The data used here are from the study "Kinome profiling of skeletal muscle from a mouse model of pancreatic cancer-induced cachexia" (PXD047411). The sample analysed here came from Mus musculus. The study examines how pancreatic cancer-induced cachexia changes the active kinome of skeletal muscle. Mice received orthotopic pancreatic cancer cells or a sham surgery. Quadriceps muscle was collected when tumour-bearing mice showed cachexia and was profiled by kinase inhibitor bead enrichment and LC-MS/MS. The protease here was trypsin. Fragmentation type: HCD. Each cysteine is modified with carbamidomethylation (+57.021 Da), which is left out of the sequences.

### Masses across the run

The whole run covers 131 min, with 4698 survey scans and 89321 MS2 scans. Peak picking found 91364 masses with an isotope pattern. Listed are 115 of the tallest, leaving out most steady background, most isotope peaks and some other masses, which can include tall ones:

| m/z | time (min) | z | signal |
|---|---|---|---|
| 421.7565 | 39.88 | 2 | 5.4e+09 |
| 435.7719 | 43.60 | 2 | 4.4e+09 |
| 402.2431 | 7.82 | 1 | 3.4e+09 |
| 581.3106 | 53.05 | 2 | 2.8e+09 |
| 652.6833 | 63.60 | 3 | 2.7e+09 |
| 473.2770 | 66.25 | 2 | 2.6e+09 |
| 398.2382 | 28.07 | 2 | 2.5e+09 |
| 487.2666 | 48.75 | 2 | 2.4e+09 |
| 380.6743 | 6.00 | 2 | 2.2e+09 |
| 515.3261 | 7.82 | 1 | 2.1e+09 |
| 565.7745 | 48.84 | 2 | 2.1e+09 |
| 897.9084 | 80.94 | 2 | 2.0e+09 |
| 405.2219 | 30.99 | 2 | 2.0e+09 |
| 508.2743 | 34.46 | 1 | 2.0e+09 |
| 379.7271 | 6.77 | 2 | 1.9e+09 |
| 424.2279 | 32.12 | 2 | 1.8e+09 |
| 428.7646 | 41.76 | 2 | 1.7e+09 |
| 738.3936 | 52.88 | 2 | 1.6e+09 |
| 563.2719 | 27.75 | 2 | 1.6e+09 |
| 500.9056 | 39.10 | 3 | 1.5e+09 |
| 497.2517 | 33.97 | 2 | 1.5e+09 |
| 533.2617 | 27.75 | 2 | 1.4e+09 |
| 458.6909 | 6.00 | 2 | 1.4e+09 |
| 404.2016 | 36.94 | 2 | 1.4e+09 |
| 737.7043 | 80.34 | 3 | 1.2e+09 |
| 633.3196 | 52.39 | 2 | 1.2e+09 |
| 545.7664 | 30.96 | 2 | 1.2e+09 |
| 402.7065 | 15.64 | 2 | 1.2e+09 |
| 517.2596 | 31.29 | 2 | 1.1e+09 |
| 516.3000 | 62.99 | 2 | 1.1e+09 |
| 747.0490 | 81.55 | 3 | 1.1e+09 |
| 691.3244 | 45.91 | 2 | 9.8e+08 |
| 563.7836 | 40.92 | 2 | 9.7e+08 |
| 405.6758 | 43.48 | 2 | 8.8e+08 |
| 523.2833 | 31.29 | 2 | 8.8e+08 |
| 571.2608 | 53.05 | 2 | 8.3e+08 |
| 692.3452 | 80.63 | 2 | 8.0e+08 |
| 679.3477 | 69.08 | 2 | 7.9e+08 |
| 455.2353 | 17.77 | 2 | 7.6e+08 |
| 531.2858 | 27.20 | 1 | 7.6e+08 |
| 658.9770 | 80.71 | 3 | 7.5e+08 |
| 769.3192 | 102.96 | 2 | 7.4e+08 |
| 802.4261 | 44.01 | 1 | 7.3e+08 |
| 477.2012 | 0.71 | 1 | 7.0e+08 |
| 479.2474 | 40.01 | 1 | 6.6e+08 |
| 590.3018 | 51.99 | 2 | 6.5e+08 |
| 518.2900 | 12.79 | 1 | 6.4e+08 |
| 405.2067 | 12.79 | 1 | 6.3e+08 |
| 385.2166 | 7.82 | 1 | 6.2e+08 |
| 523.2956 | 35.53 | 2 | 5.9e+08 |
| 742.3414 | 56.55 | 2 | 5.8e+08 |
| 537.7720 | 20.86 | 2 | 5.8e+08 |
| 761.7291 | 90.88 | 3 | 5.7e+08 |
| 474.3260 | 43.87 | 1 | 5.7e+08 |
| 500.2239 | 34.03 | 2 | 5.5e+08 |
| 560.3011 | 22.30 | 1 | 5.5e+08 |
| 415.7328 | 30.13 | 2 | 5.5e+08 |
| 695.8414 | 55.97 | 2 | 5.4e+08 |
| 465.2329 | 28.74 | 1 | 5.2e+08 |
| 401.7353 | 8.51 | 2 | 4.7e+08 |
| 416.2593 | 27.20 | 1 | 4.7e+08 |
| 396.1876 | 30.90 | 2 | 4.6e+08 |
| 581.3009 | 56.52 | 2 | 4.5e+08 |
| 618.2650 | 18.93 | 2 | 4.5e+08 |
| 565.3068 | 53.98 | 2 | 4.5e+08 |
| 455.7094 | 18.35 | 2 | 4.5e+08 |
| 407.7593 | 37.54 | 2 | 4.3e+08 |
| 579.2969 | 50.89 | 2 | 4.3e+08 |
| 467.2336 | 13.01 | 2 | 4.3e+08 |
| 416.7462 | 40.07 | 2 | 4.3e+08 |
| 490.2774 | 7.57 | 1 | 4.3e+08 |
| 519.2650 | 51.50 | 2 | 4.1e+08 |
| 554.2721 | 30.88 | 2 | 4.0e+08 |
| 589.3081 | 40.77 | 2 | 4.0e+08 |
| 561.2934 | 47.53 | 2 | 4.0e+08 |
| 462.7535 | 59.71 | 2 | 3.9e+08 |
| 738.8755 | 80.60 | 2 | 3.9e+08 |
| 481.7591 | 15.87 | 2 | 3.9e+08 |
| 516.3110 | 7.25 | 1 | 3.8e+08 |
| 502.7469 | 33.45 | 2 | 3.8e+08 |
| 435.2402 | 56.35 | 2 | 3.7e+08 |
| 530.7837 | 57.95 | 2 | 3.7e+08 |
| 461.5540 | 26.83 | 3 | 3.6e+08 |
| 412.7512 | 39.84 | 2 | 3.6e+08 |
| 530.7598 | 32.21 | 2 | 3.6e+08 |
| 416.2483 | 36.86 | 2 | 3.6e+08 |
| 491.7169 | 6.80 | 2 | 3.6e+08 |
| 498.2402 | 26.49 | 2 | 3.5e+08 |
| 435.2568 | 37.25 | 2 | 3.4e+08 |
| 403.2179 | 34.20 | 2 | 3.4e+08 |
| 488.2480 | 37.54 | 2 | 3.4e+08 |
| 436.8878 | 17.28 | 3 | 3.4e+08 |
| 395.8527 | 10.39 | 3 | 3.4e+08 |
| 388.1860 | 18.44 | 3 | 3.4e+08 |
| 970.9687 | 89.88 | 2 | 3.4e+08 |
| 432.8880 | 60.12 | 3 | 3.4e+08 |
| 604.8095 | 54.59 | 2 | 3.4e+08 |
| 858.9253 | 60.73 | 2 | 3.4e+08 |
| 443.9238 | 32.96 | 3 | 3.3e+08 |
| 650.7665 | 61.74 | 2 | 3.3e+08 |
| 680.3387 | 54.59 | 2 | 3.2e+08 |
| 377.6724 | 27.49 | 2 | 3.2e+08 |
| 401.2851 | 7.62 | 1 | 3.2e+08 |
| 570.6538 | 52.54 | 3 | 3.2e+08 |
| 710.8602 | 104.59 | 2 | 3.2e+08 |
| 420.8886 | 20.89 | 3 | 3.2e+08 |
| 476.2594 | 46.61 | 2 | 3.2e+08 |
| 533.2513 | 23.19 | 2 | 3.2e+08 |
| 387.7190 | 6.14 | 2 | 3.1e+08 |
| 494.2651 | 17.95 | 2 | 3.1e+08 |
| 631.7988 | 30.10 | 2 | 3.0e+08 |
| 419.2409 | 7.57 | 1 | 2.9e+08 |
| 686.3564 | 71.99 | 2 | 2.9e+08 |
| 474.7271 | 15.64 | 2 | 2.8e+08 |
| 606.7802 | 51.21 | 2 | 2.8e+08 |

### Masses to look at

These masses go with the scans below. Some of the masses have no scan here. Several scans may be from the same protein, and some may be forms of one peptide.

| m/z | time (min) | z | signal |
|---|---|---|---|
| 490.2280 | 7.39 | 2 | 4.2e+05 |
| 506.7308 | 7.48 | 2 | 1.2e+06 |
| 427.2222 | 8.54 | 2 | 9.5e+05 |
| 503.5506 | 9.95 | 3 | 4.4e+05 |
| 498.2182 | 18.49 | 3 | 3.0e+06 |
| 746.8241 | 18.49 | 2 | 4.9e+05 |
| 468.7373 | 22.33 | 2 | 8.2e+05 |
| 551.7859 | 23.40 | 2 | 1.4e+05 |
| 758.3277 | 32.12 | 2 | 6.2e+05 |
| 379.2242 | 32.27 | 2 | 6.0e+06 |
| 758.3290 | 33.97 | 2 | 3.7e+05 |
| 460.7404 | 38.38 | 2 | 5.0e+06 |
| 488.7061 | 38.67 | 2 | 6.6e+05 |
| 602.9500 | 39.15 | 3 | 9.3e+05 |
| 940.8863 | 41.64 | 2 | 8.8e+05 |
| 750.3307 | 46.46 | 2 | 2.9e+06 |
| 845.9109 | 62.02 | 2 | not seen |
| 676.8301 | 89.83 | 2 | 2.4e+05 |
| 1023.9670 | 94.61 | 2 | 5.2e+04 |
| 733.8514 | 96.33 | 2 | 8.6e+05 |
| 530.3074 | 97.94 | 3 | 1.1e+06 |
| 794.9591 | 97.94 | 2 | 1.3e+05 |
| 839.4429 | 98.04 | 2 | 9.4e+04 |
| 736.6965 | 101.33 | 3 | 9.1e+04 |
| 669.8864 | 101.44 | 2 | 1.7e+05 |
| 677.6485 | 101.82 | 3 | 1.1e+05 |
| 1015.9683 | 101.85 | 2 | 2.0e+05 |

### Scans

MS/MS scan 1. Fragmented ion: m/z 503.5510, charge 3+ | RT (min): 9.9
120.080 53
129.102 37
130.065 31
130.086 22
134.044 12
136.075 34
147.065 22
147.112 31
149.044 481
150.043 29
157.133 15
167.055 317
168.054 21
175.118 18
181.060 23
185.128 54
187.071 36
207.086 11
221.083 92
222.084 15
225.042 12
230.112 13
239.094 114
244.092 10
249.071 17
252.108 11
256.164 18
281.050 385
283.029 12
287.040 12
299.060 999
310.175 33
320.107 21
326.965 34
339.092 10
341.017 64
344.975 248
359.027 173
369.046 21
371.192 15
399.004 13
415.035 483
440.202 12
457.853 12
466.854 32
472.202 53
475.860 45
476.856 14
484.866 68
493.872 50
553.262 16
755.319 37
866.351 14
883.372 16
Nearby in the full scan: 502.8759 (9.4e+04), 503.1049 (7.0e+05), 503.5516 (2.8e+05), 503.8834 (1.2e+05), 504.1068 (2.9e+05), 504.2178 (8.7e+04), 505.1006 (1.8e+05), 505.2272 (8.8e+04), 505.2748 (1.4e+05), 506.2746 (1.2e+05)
Peak labels: y(1) = 147.112, y(2) = 310.175, y(4) = 553.262, y(6) = 755.319, y(7) = 883.372, y(1)-H2O = 129.102, y(1)-NH3 = 130.086, y(7)-NH3 = 866.351, imm. Y = 136.075
Peptide call: NM(ox)NHIQSDNEYK - good, 90%
Source protein: Nebulin (Neb, A0A571BF46)

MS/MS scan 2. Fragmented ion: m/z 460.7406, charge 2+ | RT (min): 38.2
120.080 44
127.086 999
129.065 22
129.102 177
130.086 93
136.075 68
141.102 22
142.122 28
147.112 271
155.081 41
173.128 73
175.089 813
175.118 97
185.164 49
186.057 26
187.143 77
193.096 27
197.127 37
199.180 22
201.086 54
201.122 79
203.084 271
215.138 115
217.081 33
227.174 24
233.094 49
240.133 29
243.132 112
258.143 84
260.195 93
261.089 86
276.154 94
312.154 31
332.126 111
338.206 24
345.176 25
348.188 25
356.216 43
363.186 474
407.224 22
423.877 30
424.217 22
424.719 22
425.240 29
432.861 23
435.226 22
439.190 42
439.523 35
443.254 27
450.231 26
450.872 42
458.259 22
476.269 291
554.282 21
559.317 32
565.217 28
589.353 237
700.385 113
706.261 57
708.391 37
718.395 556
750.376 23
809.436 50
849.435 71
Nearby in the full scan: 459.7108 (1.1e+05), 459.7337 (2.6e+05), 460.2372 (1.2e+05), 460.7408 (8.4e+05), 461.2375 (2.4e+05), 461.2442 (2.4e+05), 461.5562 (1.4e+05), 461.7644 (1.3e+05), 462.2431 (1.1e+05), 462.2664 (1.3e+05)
Peak labels: y(1) = 147.112, y(2) = 276.154, y(3) = 363.186, y(4) = 476.269, y(5) = 589.353, y(6) = 718.395, y(7) = 849.435, b(2) = 203.084, b(3) = 332.126, y(1)-H2O = 129.102, y(1)-NH3 = 130.086, y(2)-H2O = 258.143, y(3)-H2O = 345.176, y(4)-H2O = 458.259, y(6)-H2O = 700.385, a(2) = 175.089, internal-IS-CO = 173.128, internal-II-CO = 199.180, internal-IS = 201.122, internal-EI-CO = 215.138, internal-SE = 217.081, internal-II = 227.174, internal-ME-CO = 233.094, internal-EI = 243.132, internal-ME = 261.089, internal-EII-H2O = 338.206, internal-EII = 356.216
Peptide call: AMEIISEK - firm, 99%
Source protein: Nebulin (Neb, A0A571BF46)

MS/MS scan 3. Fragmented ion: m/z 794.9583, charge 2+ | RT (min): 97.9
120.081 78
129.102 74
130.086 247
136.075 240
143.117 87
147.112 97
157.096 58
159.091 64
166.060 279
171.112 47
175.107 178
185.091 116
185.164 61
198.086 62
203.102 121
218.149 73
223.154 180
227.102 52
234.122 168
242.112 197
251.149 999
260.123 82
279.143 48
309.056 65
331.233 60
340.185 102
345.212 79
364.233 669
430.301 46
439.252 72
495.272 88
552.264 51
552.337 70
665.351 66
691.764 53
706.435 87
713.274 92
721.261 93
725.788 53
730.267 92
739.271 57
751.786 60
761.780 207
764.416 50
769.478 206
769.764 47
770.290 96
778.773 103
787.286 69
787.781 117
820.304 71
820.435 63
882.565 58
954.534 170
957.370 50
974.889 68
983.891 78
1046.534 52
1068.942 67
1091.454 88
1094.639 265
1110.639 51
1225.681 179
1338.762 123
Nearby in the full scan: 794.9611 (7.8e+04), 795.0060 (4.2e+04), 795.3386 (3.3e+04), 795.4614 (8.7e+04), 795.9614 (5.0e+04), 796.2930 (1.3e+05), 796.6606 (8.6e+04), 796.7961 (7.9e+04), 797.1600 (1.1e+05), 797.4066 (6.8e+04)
Peak labels: y(1) = 147.112, y(2) = 218.149, y(3) = 331.233, y(4) = 430.301, y(7) = 769.478, y(8) = 882.565, y(10) = 1094.639, y(11) = 1225.681, y(12) = 1338.762, b(2) = 251.149, b(3) = 364.233, b(4) = 495.272, b(7) = 820.435, b(9) = 1046.534, y(1)-H2O = 129.102, y(1)-NH3 = 130.086, a(2) = 223.154, internal-PE = 227.102, internal-IPE = 340.185, internal-PEIV = 439.252, internal-PDIPE = 552.264, internal-PEIVL = 552.337, internal-PDIPEI = 665.351
Peptide call: IHIMPDIPEIVLAK - firm, 99%
Source protein: Nebulin (Neb, A0A571BF46)

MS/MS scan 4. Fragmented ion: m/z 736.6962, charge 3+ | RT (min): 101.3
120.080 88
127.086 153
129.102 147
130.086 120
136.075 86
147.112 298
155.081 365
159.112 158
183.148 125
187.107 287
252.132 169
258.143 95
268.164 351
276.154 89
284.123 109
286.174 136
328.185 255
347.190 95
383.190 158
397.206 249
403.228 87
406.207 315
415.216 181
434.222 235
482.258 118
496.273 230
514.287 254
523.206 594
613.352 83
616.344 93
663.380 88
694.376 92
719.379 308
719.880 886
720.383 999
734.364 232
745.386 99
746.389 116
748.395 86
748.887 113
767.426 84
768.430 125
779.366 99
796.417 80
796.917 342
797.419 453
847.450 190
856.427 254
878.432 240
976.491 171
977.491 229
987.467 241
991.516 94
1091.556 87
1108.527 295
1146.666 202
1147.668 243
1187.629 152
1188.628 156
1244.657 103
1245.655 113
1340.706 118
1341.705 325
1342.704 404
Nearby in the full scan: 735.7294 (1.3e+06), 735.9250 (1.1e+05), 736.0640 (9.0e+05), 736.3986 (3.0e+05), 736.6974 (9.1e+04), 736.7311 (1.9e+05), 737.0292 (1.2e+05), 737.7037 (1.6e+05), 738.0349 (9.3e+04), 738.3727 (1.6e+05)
Peak labels: y(1) = 147.112, y(6) = 694.376, y(10) = 1108.527, b(7) = 856.427, b(8) = 987.467, y(1)-H2O = 129.102, y(1)-NH3 = 130.086, y(8)-H2O = 878.432, imm. F = 120.080, imm. Y = 136.075
Peptide call: NIIHTYNMLPDAMSFELAK - good, 90%
Source protein: Nebulin (Neb, A0A571BF46)
Probably mixed in: VSVLDVPGPPGPIEISNVSAEK, charge 3, m/z 735.40; its peaks: b(2) = 187.107, y(2) = 276.154, b(3) = 286.174, y(3) = 347.190, y(4) = 434.222, b(5) = 514.287, b(6) = 613.352, y(7) = 734.364, b(8) = 767.426, y(8) = 847.450, y(9) = 976.491, y(13) = 1340.706

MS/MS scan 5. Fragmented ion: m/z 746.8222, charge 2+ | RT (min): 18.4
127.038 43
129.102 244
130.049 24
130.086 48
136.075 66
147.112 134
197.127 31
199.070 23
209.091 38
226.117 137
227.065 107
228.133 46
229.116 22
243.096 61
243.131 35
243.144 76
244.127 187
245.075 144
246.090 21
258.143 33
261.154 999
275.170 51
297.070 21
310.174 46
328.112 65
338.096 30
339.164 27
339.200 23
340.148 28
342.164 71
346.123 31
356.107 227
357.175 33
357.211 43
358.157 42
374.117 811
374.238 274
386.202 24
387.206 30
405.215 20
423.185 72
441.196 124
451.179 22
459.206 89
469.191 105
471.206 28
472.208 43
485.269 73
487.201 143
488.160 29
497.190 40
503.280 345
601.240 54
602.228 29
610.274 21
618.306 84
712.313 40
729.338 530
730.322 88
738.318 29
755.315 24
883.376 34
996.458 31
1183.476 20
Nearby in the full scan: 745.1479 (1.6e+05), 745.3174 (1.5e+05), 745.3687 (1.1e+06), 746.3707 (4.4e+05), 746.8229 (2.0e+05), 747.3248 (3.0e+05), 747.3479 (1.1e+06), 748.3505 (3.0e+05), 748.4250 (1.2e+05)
Against scan 1, this peptide measures about 16.00 Da lighter. Recurring here: that scan's y(1), y(2), y(6) and y(7).
Peak labels: y(1) = 147.112, y(2) = 310.174, y(6) = 755.315, y(7) = 883.376, y(8) = 996.458, b(2) = 246.090, b(4) = 497.190, b(5) = 610.274, b(10) = 1183.476, y(1)-H2O = 129.102, y(1)-NH3 = 130.086, prec-NH3^2+ = 738.318, imm. Y = 136.075
Peptide call: NMNHIQSDNEYK - good, 90%
Source protein: Nebulin (Neb, A0A571BF46)

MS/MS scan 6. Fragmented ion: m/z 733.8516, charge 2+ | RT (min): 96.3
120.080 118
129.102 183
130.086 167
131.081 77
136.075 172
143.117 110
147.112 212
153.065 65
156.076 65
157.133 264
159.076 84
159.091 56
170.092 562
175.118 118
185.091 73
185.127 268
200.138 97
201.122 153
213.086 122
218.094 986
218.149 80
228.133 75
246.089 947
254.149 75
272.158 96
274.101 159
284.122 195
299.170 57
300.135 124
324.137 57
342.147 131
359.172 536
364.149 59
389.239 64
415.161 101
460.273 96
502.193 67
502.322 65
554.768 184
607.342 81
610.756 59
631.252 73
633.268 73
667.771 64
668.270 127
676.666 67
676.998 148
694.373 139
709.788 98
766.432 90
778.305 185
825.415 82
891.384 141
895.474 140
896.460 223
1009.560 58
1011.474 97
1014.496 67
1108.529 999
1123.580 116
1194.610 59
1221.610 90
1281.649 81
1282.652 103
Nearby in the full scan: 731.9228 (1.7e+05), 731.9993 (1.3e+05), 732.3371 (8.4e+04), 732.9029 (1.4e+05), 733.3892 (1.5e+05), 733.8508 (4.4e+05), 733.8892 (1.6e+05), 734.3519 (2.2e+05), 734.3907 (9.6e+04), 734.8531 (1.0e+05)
Compared with scan 4, the neutral mass is about 741.38 Da lighter. Shared peaks include that scan's y(1), y(6) and y(10). Shifted by that mass: scan 4's b(8) to 246.089 (b(2) here).
Peak labels: y(1) = 147.112, y(2) = 218.149, y(4) = 460.273, y(5) = 607.342, y(6) = 694.373, y(7) = 825.415, y(9) = 1011.474, y(10) = 1108.529, y(10)^2+ = 554.768, y(11) = 1221.610, b(2) = 246.089, b(3) = 359.172, y(1)-H2O = 129.102, y(1)-NH3 = 130.086, y(2)-H2O = 200.138, y(2)-NH3 = 201.122, b(3)-NH3 = 342.147, a(2) = 218.094, internal-LA-CO = 157.133, internal-PD-CO = 185.091, internal-LA = 185.127, internal-PD = 213.086, internal-PDA = 284.122, internal-SFE = 364.149, internal-PDAM = 415.161, internal-PDAMS = 502.193, imm. F = 120.080
Peptide call: NMLPDAMSFELAK - firm, 99%
Source protein: Nebulin (Neb, A0A571BF46)

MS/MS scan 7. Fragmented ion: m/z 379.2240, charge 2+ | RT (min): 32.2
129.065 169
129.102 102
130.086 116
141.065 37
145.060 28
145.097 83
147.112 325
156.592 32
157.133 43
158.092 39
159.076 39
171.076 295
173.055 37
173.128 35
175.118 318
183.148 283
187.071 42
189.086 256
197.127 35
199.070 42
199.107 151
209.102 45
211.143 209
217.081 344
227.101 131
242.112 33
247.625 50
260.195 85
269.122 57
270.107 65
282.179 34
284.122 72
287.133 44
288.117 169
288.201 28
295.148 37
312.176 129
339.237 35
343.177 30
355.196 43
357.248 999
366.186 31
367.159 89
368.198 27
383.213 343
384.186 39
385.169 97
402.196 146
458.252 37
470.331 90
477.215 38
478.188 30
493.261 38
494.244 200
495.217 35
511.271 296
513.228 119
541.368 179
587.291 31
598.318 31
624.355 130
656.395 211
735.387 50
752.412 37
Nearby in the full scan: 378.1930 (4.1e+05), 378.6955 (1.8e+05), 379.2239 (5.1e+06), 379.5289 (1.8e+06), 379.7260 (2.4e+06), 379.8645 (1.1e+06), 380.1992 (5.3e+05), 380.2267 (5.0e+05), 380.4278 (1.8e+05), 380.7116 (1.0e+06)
Peak labels: y(1) = 147.112, y(2) = 260.195, y(3) = 357.248, y(4) = 470.331, y(5) = 541.368, y(6) = 656.395, b(2) = 217.081, b(3) = 288.117, y(1)-H2O = 129.102, y(1)-NH3 = 130.086, y(3)-H2O = 339.237, b(2)-H2O = 199.070, b(3)-H2O = 270.107, a(2) = 189.086, internal-AIP = 282.179
Peptide call: TDAIPIK - firm, 99%
Source protein: Nebulin (Neb, A0A571BF46)

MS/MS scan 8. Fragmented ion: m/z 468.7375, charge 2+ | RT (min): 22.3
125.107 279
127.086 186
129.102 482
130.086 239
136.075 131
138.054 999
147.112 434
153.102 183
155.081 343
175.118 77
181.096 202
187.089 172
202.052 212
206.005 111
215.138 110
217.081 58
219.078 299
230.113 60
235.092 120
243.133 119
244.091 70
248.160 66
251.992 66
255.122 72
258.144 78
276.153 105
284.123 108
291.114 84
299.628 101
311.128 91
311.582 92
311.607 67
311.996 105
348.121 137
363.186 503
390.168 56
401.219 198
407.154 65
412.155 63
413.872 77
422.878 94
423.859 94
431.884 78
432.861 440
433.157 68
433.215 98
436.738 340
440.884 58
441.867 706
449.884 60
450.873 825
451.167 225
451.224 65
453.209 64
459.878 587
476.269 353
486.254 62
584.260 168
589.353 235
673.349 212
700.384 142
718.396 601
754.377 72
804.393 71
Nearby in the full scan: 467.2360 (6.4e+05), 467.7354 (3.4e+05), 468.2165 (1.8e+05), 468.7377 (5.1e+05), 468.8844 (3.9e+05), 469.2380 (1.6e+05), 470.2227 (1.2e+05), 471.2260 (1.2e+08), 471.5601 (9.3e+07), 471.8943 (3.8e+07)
Against scan 2, the neutral mass is about 15.99 Da heavier. Shared peaks include that scan's y(1), y(2), y(3), y(4), y(5) and y(6). Shifted by that mass: that scan's b(2) to 219.078, b(3) to 348.121.
Peak labels: y(1) = 147.112, y(2) = 276.153, y(3) = 363.186, y(4) = 476.269, y(5) = 589.353, y(6) = 718.396, y(7)^2+ = 433.215, b(2) = 219.078, b(3) = 348.121, y(1)-H2O = 129.102, y(1)-NH3 = 130.086, y(2)-H2O = 258.144, y(6)-H2O = 700.384, y(7)-CH4SO^2+ = 401.219, b(2)-CH4SO = 155.081, b(3)-CH4SO = 284.123, prec-CH4SO^2+ = 436.738, internal-M(ox)EI = 390.168
Peptide call: AM(ox)EIISEK - firm, 99%
Source protein: Nebulin (Neb, A0A571BF46)

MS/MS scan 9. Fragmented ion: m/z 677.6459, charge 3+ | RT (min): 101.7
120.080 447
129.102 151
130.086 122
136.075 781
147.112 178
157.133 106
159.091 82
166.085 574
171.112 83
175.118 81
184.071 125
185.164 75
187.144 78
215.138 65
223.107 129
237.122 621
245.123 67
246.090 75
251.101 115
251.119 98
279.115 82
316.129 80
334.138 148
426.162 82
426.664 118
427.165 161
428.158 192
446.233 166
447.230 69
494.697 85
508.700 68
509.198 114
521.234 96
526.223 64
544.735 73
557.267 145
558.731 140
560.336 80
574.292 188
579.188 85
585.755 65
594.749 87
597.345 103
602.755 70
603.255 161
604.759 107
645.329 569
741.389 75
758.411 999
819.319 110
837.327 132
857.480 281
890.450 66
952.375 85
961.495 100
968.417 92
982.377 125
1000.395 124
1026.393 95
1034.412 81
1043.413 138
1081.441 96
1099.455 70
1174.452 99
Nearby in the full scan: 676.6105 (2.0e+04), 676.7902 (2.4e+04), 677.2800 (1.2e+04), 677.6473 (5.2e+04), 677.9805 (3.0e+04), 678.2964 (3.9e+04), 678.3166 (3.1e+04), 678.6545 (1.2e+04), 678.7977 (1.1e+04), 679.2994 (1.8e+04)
Peak labels: y(1) = 147.112, y(4) = 446.233, y(5) = 574.292, y(6) = 645.329, y(7) = 758.411, y(8) = 857.480, b(2) = 251.101, b(9) = 1043.413, b(10) = 1174.452, y(1)-H2O = 129.102, y(1)-NH3 = 130.086, y(5)-NH3 = 557.267, y(7)-NH3 = 741.389, b(3)-H2O = 334.138, b(9)-NH3 = 1026.393, a(2) = 223.107, internal-TL-CO = 187.144, internal-TL = 215.138, internal-MN = 246.090, imm. Y = 136.075
Peptide call: YSTLMDSMNMVLAQNNAK - good, 90%
Source protein: Nebulin (Neb, A0A571BF46)

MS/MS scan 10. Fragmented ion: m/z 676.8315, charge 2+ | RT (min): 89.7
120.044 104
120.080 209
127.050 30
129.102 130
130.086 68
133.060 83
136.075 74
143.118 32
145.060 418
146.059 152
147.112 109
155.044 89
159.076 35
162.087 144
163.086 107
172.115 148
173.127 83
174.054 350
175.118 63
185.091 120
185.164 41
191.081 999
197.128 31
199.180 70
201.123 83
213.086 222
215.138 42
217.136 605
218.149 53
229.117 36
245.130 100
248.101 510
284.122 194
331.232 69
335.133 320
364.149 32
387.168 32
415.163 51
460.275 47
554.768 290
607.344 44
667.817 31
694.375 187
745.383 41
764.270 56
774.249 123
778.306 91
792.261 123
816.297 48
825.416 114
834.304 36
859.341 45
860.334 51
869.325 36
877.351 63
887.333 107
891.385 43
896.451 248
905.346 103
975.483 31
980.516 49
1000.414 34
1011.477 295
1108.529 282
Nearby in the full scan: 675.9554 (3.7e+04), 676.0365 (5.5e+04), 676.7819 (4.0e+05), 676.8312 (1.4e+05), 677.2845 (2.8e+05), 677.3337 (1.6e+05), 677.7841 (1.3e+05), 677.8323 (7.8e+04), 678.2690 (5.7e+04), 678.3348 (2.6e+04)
Compared with scan 6, the neutral mass is about 114.04 Da lighter. Recurring here: scan 6's y(2), y(4), y(5), y(6), y(7), y(9), y(10) and y(10)^2+. Shifted by that mass: scan 6's b(3) to 245.130 (b(2) here).
Peak labels: y(1) = 147.112, y(2) = 218.149, y(3) = 331.232, y(4) = 460.275, y(5) = 607.344, y(6) = 694.375, y(7) = 825.416, y(8) = 896.451, y(9) = 1011.477, y(10) = 1108.529, y(10)^2+ = 554.768, b(2) = 245.130, y(1)-H2O = 129.102, y(1)-NH3 = 130.086, y(2)-NH3 = 201.123, a(2) = 217.136, internal-PDA = 284.122, internal-SFE = 364.149, internal-PDAM = 415.163, imm. F = 120.080
Peptide call: MLPDAMSFELAK - firm, 99%
Source protein: Nebulin (Neb, A0A571BF46)

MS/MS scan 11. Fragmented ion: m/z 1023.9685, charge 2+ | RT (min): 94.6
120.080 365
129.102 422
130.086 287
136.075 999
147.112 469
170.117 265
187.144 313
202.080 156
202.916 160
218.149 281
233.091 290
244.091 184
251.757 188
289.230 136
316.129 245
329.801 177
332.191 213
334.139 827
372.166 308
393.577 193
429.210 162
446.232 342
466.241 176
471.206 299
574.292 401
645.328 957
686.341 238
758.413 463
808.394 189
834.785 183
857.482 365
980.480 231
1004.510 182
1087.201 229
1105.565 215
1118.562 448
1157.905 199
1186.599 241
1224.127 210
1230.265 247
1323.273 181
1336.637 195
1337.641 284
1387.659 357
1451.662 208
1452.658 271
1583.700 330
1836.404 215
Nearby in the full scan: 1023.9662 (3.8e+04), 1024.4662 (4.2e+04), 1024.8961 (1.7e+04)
Compared with scan 9, this peptide measures about 16.01 Da heavier. Shared peaks include that scan's y(1), y(4), y(5), y(6), y(7) and y(8).
Peak labels: y(1) = 147.112, y(2) = 218.149, y(3) = 332.191, y(4) = 446.232, y(5) = 574.292, y(6) = 645.328, y(7) = 758.413, y(8) = 857.482, y(9) = 1004.510, y(10) = 1118.562, y(12) = 1336.637, y(13) = 1451.662, y(1)-H2O = 129.102, y(1)-NH3 = 130.086, y(4)-NH3 = 429.210, y(13)-CH4SO = 1387.659, b(2)-H2O = 233.091, b(3)-H2O = 334.139, b(14)-H2O = 1583.700, imm. Y = 136.075, y(12) iso1 = 1337.641, y(13) iso1 = 1452.658
Peptide call: YSTLMDSMNM(ox)VLAQNNAK - firm, 99%
Source protein: Nebulin (Neb, A0A571BF46)

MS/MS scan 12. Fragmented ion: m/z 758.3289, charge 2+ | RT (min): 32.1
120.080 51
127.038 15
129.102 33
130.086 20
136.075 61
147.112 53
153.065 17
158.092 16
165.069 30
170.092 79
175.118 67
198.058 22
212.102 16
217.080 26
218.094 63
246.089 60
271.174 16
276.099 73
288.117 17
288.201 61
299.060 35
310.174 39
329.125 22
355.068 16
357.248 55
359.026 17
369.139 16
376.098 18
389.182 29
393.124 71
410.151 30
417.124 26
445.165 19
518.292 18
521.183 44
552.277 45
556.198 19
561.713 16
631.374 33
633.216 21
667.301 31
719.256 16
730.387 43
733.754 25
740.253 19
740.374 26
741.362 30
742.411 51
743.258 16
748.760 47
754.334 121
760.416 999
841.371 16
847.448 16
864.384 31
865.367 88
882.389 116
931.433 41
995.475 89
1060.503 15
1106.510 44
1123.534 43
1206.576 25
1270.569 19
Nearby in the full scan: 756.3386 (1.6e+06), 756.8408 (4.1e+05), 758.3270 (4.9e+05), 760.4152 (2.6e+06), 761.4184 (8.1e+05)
Peak labels: y(1) = 147.112, y(2) = 310.174, y(4) = 552.277, y(5) = 667.301, y(6) = 754.334, y(7) = 882.389, y(8) = 995.475, y(9) = 1123.534, y(10) = 1270.569, b(2) = 246.089, b(3) = 393.124, b(4) = 521.183, y(1)-H2O = 129.102, y(1)-NH3 = 130.086, y(7)-H2O = 864.384, y(7)-NH3 = 865.367, y(9)-NH3 = 1106.510, y(10)-CH4SO = 1206.576, b(3)-CH4SO = 329.125, b(3)-NH3 = 376.098, a(2) = 218.094, internal-M(ox)QI = 389.182, internal-QSDN = 445.165, imm. Y = 136.075
Peptide call: NMM(ox)QIQSDNQYK - firm, 99%
Source protein: Nebulin (Neb, A0A571BF46)

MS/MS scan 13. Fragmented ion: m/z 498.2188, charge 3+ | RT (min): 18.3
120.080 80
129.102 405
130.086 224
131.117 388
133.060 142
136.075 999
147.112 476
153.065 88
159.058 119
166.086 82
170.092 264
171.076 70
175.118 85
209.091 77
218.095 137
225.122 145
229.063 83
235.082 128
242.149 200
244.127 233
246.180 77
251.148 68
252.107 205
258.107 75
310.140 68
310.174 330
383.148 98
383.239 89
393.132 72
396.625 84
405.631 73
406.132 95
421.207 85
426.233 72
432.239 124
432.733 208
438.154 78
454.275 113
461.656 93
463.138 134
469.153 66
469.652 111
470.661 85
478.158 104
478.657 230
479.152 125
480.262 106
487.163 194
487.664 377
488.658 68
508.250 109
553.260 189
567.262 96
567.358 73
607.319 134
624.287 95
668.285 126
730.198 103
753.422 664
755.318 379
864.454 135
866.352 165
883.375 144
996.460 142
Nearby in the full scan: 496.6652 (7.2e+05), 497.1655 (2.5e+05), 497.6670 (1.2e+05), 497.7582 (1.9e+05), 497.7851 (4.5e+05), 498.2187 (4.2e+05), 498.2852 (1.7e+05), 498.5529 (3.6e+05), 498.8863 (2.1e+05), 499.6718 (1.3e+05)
Same neutral mass as scan 5, at another charge and at about the same time. Shared peaks include that scan's y(1), y(2), y(6), y(7) and y(8).
Peak labels: y(1) = 147.112, y(2) = 310.174, y(4) = 553.260, y(5) = 668.285, y(6) = 755.318, y(7) = 883.375, y(8) = 996.460, y(9)^2+ = 567.262, y(10)^2+ = 624.287, y(1)-H2O = 129.102, y(1)-NH3 = 130.086, y(3)-H2O = 421.207, y(7)-NH3 = 866.352, b(2)-NH3 = 229.063, a(2) = 218.095, internal-MNH = 383.148, imm. Y = 136.075
Peptide call: NMNHIQSDNEYK - firm, 99%
Source protein: Nebulin (Neb, A0A571BF46)
Probably mixed in: LQGEIAHVK, charge 2, m/z 497.79; its peaks: b(2) = 242.149, y(2) = 246.180, y(3) = 383.239, y(4) = 454.275, y(5) = 567.358, y(7) = 753.422

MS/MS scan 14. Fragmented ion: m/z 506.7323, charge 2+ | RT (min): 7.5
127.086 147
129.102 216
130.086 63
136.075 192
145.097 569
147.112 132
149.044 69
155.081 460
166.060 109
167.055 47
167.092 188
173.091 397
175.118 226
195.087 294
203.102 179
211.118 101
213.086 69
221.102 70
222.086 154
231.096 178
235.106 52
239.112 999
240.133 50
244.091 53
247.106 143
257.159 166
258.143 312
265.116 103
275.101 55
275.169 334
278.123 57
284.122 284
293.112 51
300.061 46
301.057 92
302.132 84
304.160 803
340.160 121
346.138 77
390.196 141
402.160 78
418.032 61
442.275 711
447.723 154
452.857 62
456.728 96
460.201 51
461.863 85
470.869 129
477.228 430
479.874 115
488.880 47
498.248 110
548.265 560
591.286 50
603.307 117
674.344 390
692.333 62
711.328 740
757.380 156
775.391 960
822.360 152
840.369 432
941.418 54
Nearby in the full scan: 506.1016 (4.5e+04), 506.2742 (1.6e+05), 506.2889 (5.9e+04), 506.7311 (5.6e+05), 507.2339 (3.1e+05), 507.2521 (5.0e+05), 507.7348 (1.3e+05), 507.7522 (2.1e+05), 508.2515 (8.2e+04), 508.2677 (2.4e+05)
Peak labels: y(1) = 147.112, y(2) = 275.169, y(3) = 390.196, y(4) = 477.228, y(5) = 548.265, y(6) = 711.328, y(7) = 840.369, y(8) = 941.418, b(2) = 173.091, b(3) = 302.132, y(1)-H2O = 129.102, y(1)-NH3 = 130.086, y(2)-H2O = 257.159, y(2)-NH3 = 258.143, y(4)-NH3 = 460.201, y(7)-H2O = 822.360, b(2)-H2O = 155.081, b(3)-H2O = 284.122, a(2) = 145.097, internal-ASDQ = 402.160, imm. Y = 136.075
Peptide call: ATEYASDQK - firm, 99%
Source protein: Nebulin (Neb, A0A571BF46)
Probably mixed in: THTAAIDER, charge 2, m/z 507.25; its peaks: y(1) = 175.118, b(2) = 239.112, y(2) = 304.160, b(3) = 340.160, y(5) = 603.307, y(6) = 674.344, y(7) = 775.391

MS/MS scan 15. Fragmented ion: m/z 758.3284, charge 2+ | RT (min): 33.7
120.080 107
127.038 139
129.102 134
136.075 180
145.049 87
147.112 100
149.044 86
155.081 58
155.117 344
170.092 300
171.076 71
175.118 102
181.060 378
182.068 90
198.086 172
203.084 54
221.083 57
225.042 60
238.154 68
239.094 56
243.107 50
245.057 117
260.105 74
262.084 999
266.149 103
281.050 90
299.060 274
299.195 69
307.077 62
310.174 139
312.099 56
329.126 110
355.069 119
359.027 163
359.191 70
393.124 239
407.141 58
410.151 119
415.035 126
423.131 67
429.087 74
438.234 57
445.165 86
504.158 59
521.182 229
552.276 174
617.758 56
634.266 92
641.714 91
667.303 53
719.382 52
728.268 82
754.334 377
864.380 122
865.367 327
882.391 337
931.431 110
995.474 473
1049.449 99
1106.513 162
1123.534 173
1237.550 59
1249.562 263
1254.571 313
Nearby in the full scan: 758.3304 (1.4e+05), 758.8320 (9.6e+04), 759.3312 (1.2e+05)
The same precursor as scan 12, but 2 min later. A modification may sit on another residue here, which would move the fragments between the two sites. Recurring here: scan 12's y(1), y(2), y(4), y(5), y(6), y(7), y(8) and y(9).
Peak labels: y(1) = 147.112, y(2) = 310.174, y(3) = 438.234, y(4) = 552.276, y(5) = 667.303, y(6) = 754.334, y(7) = 882.391, y(8) = 995.474, y(9) = 1123.534, y(10) = 1254.571, b(2) = 262.084, b(3) = 393.124, b(4) = 521.182, b(5) = 634.266, y(1)-H2O = 129.102, y(7)-H2O = 864.380, y(7)-NH3 = 865.367, y(9)-NH3 = 1106.513, y(10)-NH3 = 1237.550, b(2)-CH4SO = 198.086, b(2)-NH3 = 245.057, b(3)-CH4SO = 329.126, b(4)-NH3 = 504.158, internal-NQ = 243.107, internal-MQ = 260.105, internal-M(ox)MQ = 407.141, internal-QSDN = 445.165, imm. Y = 136.075
Peptide call: NM(ox)MQIQSDNQYK - firm, 99%
Source protein: Nebulin (Neb, A0A571BF46)

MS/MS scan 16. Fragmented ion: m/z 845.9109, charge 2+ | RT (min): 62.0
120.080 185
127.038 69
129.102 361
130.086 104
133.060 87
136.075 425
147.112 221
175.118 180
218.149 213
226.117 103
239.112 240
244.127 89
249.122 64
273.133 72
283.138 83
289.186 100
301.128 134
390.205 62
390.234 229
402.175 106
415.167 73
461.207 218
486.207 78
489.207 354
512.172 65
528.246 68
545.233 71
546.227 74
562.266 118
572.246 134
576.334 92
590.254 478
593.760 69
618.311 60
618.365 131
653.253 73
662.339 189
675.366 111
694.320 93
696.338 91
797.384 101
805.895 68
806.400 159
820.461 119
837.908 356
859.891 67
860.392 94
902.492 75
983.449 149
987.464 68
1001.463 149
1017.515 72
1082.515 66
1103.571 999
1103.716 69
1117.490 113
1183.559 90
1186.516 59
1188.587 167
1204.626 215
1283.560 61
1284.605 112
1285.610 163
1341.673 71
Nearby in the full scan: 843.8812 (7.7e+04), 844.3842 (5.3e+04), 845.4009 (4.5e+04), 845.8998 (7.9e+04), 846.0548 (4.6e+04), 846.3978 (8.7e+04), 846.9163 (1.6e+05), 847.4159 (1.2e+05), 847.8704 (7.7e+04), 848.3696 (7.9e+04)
Peak labels: y(1) = 147.112, y(2) = 218.149, y(3) = 289.186, y(4) = 390.234, y(6) = 576.334, b(4) = 489.207, b(5) = 590.254, y(1)-H2O = 129.102, y(1)-NH3 = 130.086, b(5)-H2O = 572.246, b(12)-H2O = 1283.560, internal-TAA-H2O = 226.117, internal-TAA = 244.127, internal-YHT = 402.175, imm. Y = 136.075
Peptide call: TSYHTPAD(-h2o)M(ox)LSVTAAK - speculative, 35%; something else - fair, 65%
Source protein: Nebulin (Neb, A0A571BF46), if the peptide is right

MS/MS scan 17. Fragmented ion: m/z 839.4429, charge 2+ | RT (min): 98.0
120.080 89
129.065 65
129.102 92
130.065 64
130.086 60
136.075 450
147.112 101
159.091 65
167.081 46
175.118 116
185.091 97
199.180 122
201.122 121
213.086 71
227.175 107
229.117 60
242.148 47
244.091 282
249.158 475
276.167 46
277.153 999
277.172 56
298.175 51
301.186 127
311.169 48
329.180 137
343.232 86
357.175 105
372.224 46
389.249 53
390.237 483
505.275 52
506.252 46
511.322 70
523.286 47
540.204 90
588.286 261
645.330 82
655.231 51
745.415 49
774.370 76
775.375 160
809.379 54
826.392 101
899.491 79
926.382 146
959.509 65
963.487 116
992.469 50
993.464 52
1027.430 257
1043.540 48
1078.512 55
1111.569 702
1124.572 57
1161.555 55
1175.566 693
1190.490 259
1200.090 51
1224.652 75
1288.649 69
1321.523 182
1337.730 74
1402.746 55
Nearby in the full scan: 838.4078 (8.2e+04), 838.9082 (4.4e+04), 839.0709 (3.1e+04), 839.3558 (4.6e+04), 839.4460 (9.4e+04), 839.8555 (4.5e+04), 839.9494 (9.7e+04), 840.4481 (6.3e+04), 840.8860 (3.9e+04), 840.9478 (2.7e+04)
Peak labels: y(1) = 175.118, y(2) = 276.167, y(3) = 389.249, y(6) = 745.415, y(8) = 963.487, y(9) = 1078.512, y(10) = 1175.566, y(10)^2+ = 588.286, y(11) = 1288.649, b(2) = 277.153, b(3) = 390.237, y(8)-CH4SO = 899.491, y(10)-CH4SO = 1111.569, y(11)-CH4SO = 1224.652, y(12)-CH4SO = 1337.730, b(3)-H2O = 372.224, a(2) = 249.158, internal-PD-CO = 185.091, internal-IL-CO = 199.180, internal-PD = 213.086, internal-IL = 227.175, internal-NIE = 357.175, imm. Y = 136.075
Peptide call: YILLPDAM(ox)NIELTR - firm, 99%
Source protein: Nebulin (Neb, A0A571BF46)

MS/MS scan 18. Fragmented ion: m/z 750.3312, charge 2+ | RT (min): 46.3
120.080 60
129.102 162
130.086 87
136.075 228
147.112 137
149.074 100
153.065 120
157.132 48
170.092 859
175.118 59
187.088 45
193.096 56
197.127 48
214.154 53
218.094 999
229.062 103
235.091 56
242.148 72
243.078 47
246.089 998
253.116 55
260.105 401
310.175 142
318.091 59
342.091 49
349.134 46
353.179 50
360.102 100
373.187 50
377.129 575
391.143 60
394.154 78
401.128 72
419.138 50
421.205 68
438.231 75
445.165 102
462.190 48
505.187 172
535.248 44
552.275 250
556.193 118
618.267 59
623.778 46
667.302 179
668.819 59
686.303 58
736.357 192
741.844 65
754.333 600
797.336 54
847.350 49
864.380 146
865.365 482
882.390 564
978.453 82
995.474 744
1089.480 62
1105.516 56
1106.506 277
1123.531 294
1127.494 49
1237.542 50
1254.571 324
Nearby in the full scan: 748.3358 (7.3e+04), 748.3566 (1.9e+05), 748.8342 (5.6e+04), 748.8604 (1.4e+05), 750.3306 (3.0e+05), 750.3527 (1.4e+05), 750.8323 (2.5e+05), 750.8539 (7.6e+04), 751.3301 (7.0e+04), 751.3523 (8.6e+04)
Relative to scan 15, this peptide measures about 15.99 Da lighter. The peaks in common include that scan's y(3), y(4), y(5), y(6), y(7), y(8), y(9) and y(10). Moved by the same mass: that scan's b(2) to 246.089, b(3) to 377.129, b(4) to 505.187, b(5) to 618.267.
Peak labels: y(1) = 147.112, y(2) = 310.175, y(3) = 438.231, y(4) = 552.275, y(5) = 667.302, y(6) = 754.333, y(7) = 882.390, y(8) = 995.474, y(9) = 1123.531, y(10) = 1254.571, b(2) = 246.089, b(3) = 377.129, b(4) = 505.187, b(5) = 618.267, y(1)-H2O = 129.102, y(1)-NH3 = 130.086, y(3)-NH3 = 421.205, y(4)-NH3 = 535.248, y(7)-H2O = 864.380, y(7)-NH3 = 865.365, y(8)-NH3 = 978.453, y(9)-H2O = 1105.516, y(9)-NH3 = 1106.506, y(10)-NH3 = 1237.542, b(2)-NH3 = 229.062, b(3)-NH3 = 360.102, a(2) = 218.094, a(3) = 349.134, internal-QI-CO = 214.154, internal-QI = 242.148, internal-MQ = 260.105, internal-MQI = 373.187, internal-MMQ = 391.143, internal-QSDN = 445.165, imm. Y = 136.075
Peptide call: NMMQIQSDNQYK - firm, 99%
Source protein: Nebulin (Neb, A0A571BF46)

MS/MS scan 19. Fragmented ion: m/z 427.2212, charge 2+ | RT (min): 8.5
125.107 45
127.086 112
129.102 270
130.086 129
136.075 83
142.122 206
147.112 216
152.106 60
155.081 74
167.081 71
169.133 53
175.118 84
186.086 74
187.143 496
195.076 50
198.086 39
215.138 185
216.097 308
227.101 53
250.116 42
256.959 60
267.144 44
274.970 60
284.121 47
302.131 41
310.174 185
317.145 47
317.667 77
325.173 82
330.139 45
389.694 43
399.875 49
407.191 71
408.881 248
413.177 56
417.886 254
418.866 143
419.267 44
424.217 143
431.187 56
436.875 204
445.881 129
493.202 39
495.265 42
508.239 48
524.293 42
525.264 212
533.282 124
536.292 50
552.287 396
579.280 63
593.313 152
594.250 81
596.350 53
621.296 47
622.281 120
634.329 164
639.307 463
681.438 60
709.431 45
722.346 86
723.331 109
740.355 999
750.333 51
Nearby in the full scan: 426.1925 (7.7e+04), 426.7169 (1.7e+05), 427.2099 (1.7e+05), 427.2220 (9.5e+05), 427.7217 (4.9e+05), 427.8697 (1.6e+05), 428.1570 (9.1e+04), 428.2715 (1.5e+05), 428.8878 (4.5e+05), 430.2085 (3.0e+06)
Peak labels: y(1) = 147.112, y(2) = 310.174, y(3) = 424.217, y(4) = 525.264, y(5) = 639.307, y(6) = 740.355, b(2) = 215.138, y(1)-H2O = 129.102, y(1)-NH3 = 130.086, y(3)-NH3 = 407.191, y(4)-NH3 = 508.239, y(5)-H2O = 621.296, y(5)-NH3 = 622.281, y(6)-H2O = 722.346, y(6)-NH3 = 723.331, a(2) = 187.143, internal-TN-H2O = 198.086, internal-TN = 216.097, internal-TNT = 317.145, internal-NTN = 330.139, internal-TNTN = 431.187, internal-NTNY = 493.202, imm. Y = 136.075
Peptide call: ITNTNYK - firm, 99%
Source protein: Nebulin (Neb, A0A571BF46)

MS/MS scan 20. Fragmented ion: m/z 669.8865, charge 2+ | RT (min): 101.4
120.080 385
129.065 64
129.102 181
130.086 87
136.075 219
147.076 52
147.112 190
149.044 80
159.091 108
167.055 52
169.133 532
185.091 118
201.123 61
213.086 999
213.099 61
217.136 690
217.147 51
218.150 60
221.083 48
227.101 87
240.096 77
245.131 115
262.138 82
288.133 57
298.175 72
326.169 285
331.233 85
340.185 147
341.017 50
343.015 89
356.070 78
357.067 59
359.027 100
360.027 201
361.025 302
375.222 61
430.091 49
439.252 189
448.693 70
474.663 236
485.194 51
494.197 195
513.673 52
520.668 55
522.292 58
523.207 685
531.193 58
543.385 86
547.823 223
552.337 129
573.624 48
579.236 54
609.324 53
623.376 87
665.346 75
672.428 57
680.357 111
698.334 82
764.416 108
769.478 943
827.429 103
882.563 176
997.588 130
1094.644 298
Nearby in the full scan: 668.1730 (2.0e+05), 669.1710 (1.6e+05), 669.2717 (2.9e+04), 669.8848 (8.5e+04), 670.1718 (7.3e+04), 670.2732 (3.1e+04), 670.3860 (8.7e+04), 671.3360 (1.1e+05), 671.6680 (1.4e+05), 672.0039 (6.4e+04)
Relative to scan 3, this peptide measures about 250.14 Da lighter. Shared peaks include that scan's y(1), y(2), y(3), y(7), y(8) and y(10). Moved by the same mass: scan 3's b(4) to 245.131 (b(2) here).
Peak labels: y(1) = 147.112, y(2) = 218.150, y(3) = 331.233, y(5) = 543.385, y(6) = 672.428, y(7) = 769.478, y(8) = 882.563, y(9) = 997.588, y(10) = 1094.644, y(10)^2+ = 547.823, b(2) = 245.131, y(1)-H2O = 129.102, y(1)-NH3 = 130.086, y(2)-NH3 = 201.123, a(2) = 217.136, internal-PDI = 326.169, internal-IPE = 340.185, internal-PEIV = 439.252, internal-PEIVL = 552.337, internal-PEIVLA = 623.376, internal-PDIPEI = 665.346
Peptide call: IMPDIPEIVLAK - firm, 99%
Source protein: Nebulin (Neb, A0A571BF46)

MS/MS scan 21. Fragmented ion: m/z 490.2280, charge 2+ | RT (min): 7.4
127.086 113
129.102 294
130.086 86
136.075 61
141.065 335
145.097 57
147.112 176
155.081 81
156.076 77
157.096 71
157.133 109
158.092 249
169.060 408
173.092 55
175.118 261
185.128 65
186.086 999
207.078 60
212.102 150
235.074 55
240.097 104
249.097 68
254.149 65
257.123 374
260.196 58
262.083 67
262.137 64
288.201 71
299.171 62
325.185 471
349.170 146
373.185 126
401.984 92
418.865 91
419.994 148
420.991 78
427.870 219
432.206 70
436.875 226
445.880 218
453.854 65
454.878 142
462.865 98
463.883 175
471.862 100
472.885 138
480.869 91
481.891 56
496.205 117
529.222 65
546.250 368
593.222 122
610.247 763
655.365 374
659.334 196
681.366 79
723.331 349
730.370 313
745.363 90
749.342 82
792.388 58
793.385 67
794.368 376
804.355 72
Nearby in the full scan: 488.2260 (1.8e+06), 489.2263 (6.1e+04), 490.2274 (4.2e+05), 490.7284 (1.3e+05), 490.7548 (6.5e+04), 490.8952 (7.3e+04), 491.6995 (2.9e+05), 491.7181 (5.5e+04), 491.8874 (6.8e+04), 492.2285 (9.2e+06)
Peak labels: y(1) = 147.112, y(2) = 262.137, y(3) = 349.170, y(4) = 496.205, y(5) = 610.247, y(6) = 723.331, y(7) = 794.368, b(2) = 186.086, b(3) = 257.123, y(1)-H2O = 129.102, y(1)-NH3 = 130.086, y(4)-CH4SO = 432.206, y(5)-CH4SO = 546.250, y(5)-NH3 = 593.222, y(6)-CH4SO = 659.334, y(7)-CH4SO = 730.370, b(2)-NH3 = 169.060, b(3)-NH3 = 240.097, a(2) = 158.092, internal-NAI = 299.171
Peptide call: ANAINM(ox)SDK - firm, 99%
Source protein: Nebulin (Neb, A0A571BF46)

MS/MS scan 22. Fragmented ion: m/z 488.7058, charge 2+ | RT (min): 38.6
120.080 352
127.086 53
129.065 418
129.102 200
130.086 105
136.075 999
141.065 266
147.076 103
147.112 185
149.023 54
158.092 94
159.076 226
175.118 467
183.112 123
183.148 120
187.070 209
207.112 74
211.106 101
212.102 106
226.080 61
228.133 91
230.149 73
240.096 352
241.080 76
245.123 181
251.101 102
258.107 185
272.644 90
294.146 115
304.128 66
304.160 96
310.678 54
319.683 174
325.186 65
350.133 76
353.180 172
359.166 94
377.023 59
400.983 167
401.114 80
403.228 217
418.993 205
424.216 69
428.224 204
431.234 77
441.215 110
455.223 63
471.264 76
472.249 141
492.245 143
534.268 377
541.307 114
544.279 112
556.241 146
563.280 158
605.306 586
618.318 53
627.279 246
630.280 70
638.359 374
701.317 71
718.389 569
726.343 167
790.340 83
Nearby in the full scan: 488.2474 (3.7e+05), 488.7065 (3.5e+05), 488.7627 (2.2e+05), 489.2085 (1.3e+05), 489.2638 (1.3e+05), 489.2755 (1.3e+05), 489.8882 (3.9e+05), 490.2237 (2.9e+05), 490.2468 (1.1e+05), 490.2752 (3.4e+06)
Peak labels: y(1) = 147.112, y(2) = 294.146, y(3) = 441.215, y(4) = 556.241, y(5) = 627.279, y(6) = 790.340, b(2) = 187.070, b(3) = 350.133, y(1)-H2O = 129.102, y(1)-NH3 = 130.086, y(2)-CH4SO = 230.149, y(4)-CH4SO = 492.245, y(5)-CH4SO = 563.280, y(6)-CH4SO = 726.343, a(2) = 159.076, imm. F = 120.080, imm. Y = 136.075
Peptide call: ADYADFM(ox)K - firm, 99%
Source protein: Nebulin (Neb, A0A571BF46)
Probably mixed in: EQLAMVER, charge 2, m/z 488.25; its peaks: y(1) = 175.118, b(2) = 258.107, y(2) = 304.160, y(3) = 403.228, y(4) = 534.268, y(5) = 605.306, y(6) = 718.389

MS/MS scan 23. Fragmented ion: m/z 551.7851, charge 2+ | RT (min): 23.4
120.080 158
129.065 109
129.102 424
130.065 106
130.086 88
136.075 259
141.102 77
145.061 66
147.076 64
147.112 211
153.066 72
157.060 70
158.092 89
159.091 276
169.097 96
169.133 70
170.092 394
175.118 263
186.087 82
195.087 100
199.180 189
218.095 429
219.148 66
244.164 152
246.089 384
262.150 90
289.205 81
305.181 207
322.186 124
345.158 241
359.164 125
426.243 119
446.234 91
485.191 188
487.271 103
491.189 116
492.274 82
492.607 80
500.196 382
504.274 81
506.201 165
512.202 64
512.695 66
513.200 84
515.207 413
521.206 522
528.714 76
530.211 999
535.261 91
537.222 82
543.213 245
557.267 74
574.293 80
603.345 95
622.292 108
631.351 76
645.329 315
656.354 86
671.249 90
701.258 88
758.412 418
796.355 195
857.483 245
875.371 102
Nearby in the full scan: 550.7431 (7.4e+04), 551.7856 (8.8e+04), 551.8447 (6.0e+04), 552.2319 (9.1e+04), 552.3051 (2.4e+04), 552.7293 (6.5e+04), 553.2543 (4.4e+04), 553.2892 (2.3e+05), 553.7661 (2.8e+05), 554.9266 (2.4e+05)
Relative to scan 9, this peptide measures about 928.36 Da lighter. The peaks in common include scan 9's y(1), y(4), y(5), y(6), y(7) and y(8). Shifted by that mass: scan 9's b(10) to 246.089 (b(2) here).
Peak labels: y(1) = 147.112, y(4) = 446.234, y(5) = 574.293, y(6) = 645.329, y(7) = 758.412, y(8) = 857.483, b(2) = 246.089, b(3) = 345.158, y(1)-H2O = 129.102, y(1)-NH3 = 130.086, y(5)-NH3 = 557.267, a(2) = 218.095
Peptide call: NMVLAQNNAK - firm, 99%
Source protein: Nebulin (Neb, A0A571BF46)

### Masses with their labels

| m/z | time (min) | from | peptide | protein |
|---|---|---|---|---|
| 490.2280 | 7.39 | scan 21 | ANAINM(ox)SDK | Neb |
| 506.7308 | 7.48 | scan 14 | ATEYASDQK | Neb |
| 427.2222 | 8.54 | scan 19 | ITNTNYK | Neb |
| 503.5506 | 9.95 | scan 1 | NM(ox)NHIQSDNEYK | Neb |
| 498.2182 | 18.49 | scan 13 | NMNHIQSDNEYK | Neb |
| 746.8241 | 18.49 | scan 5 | NMNHIQSDNEYK | Neb |
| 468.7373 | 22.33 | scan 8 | AM(ox)EIISEK | Neb |
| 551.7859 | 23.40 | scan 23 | NMVLAQNNAK | Neb |
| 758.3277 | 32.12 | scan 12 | NMM(ox)QIQSDNQYK | Neb |
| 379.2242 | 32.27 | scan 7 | TDAIPIK | Neb |
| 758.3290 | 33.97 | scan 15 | NM(ox)MQIQSDNQYK | Neb |
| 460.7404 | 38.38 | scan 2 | AMEIISEK | Neb |
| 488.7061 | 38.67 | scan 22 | ADYADFM(ox)K | Neb |
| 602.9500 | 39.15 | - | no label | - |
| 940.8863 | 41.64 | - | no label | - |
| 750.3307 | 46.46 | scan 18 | NMMQIQSDNQYK | Neb |
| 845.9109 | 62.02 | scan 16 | TSYHTPAD(-h2o)M(ox)LSVTAAK (only a guess) | Neb, if the peptide is right |
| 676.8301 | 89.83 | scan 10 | MLPDAMSFELAK | Neb |
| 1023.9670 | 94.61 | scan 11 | YSTLMDSMNM(ox)VLAQNNAK | Neb |
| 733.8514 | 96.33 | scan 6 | NMLPDAMSFELAK | Neb |
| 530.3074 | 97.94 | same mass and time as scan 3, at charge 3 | IHIMPDIPEIVLAK | Neb |
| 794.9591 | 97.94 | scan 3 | IHIMPDIPEIVLAK | Neb |
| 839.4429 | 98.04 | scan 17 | YILLPDAM(ox)NIELTR | Neb |
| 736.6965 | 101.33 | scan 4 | NIIHTYNMLPDAMSFELAK | Neb |
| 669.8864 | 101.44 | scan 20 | IMPDIPEIVLAK | Neb |
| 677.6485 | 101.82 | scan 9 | YSTLMDSMNMVLAQNNAK | Neb |
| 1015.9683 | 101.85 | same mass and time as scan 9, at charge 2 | YSTLMDSMNMVLAQNNAK | Neb |

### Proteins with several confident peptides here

- Scans 1, 2, 3, 4, 5, 6, 7, 8, 9, 10, 11, 12, 13, 14, 15, 17, 18, 19, 20, 21, 22 and 23: 16 peptides of Nebulin (Neb, A0A571BF46). These scans cover residues 1890-1928, 1946-1953, 1964-1981, 1999-2021, 2039-2045, 2127-2133, 2139-2164 and 2190-2198 of its 7488 residues. Scan 16 may belong here too.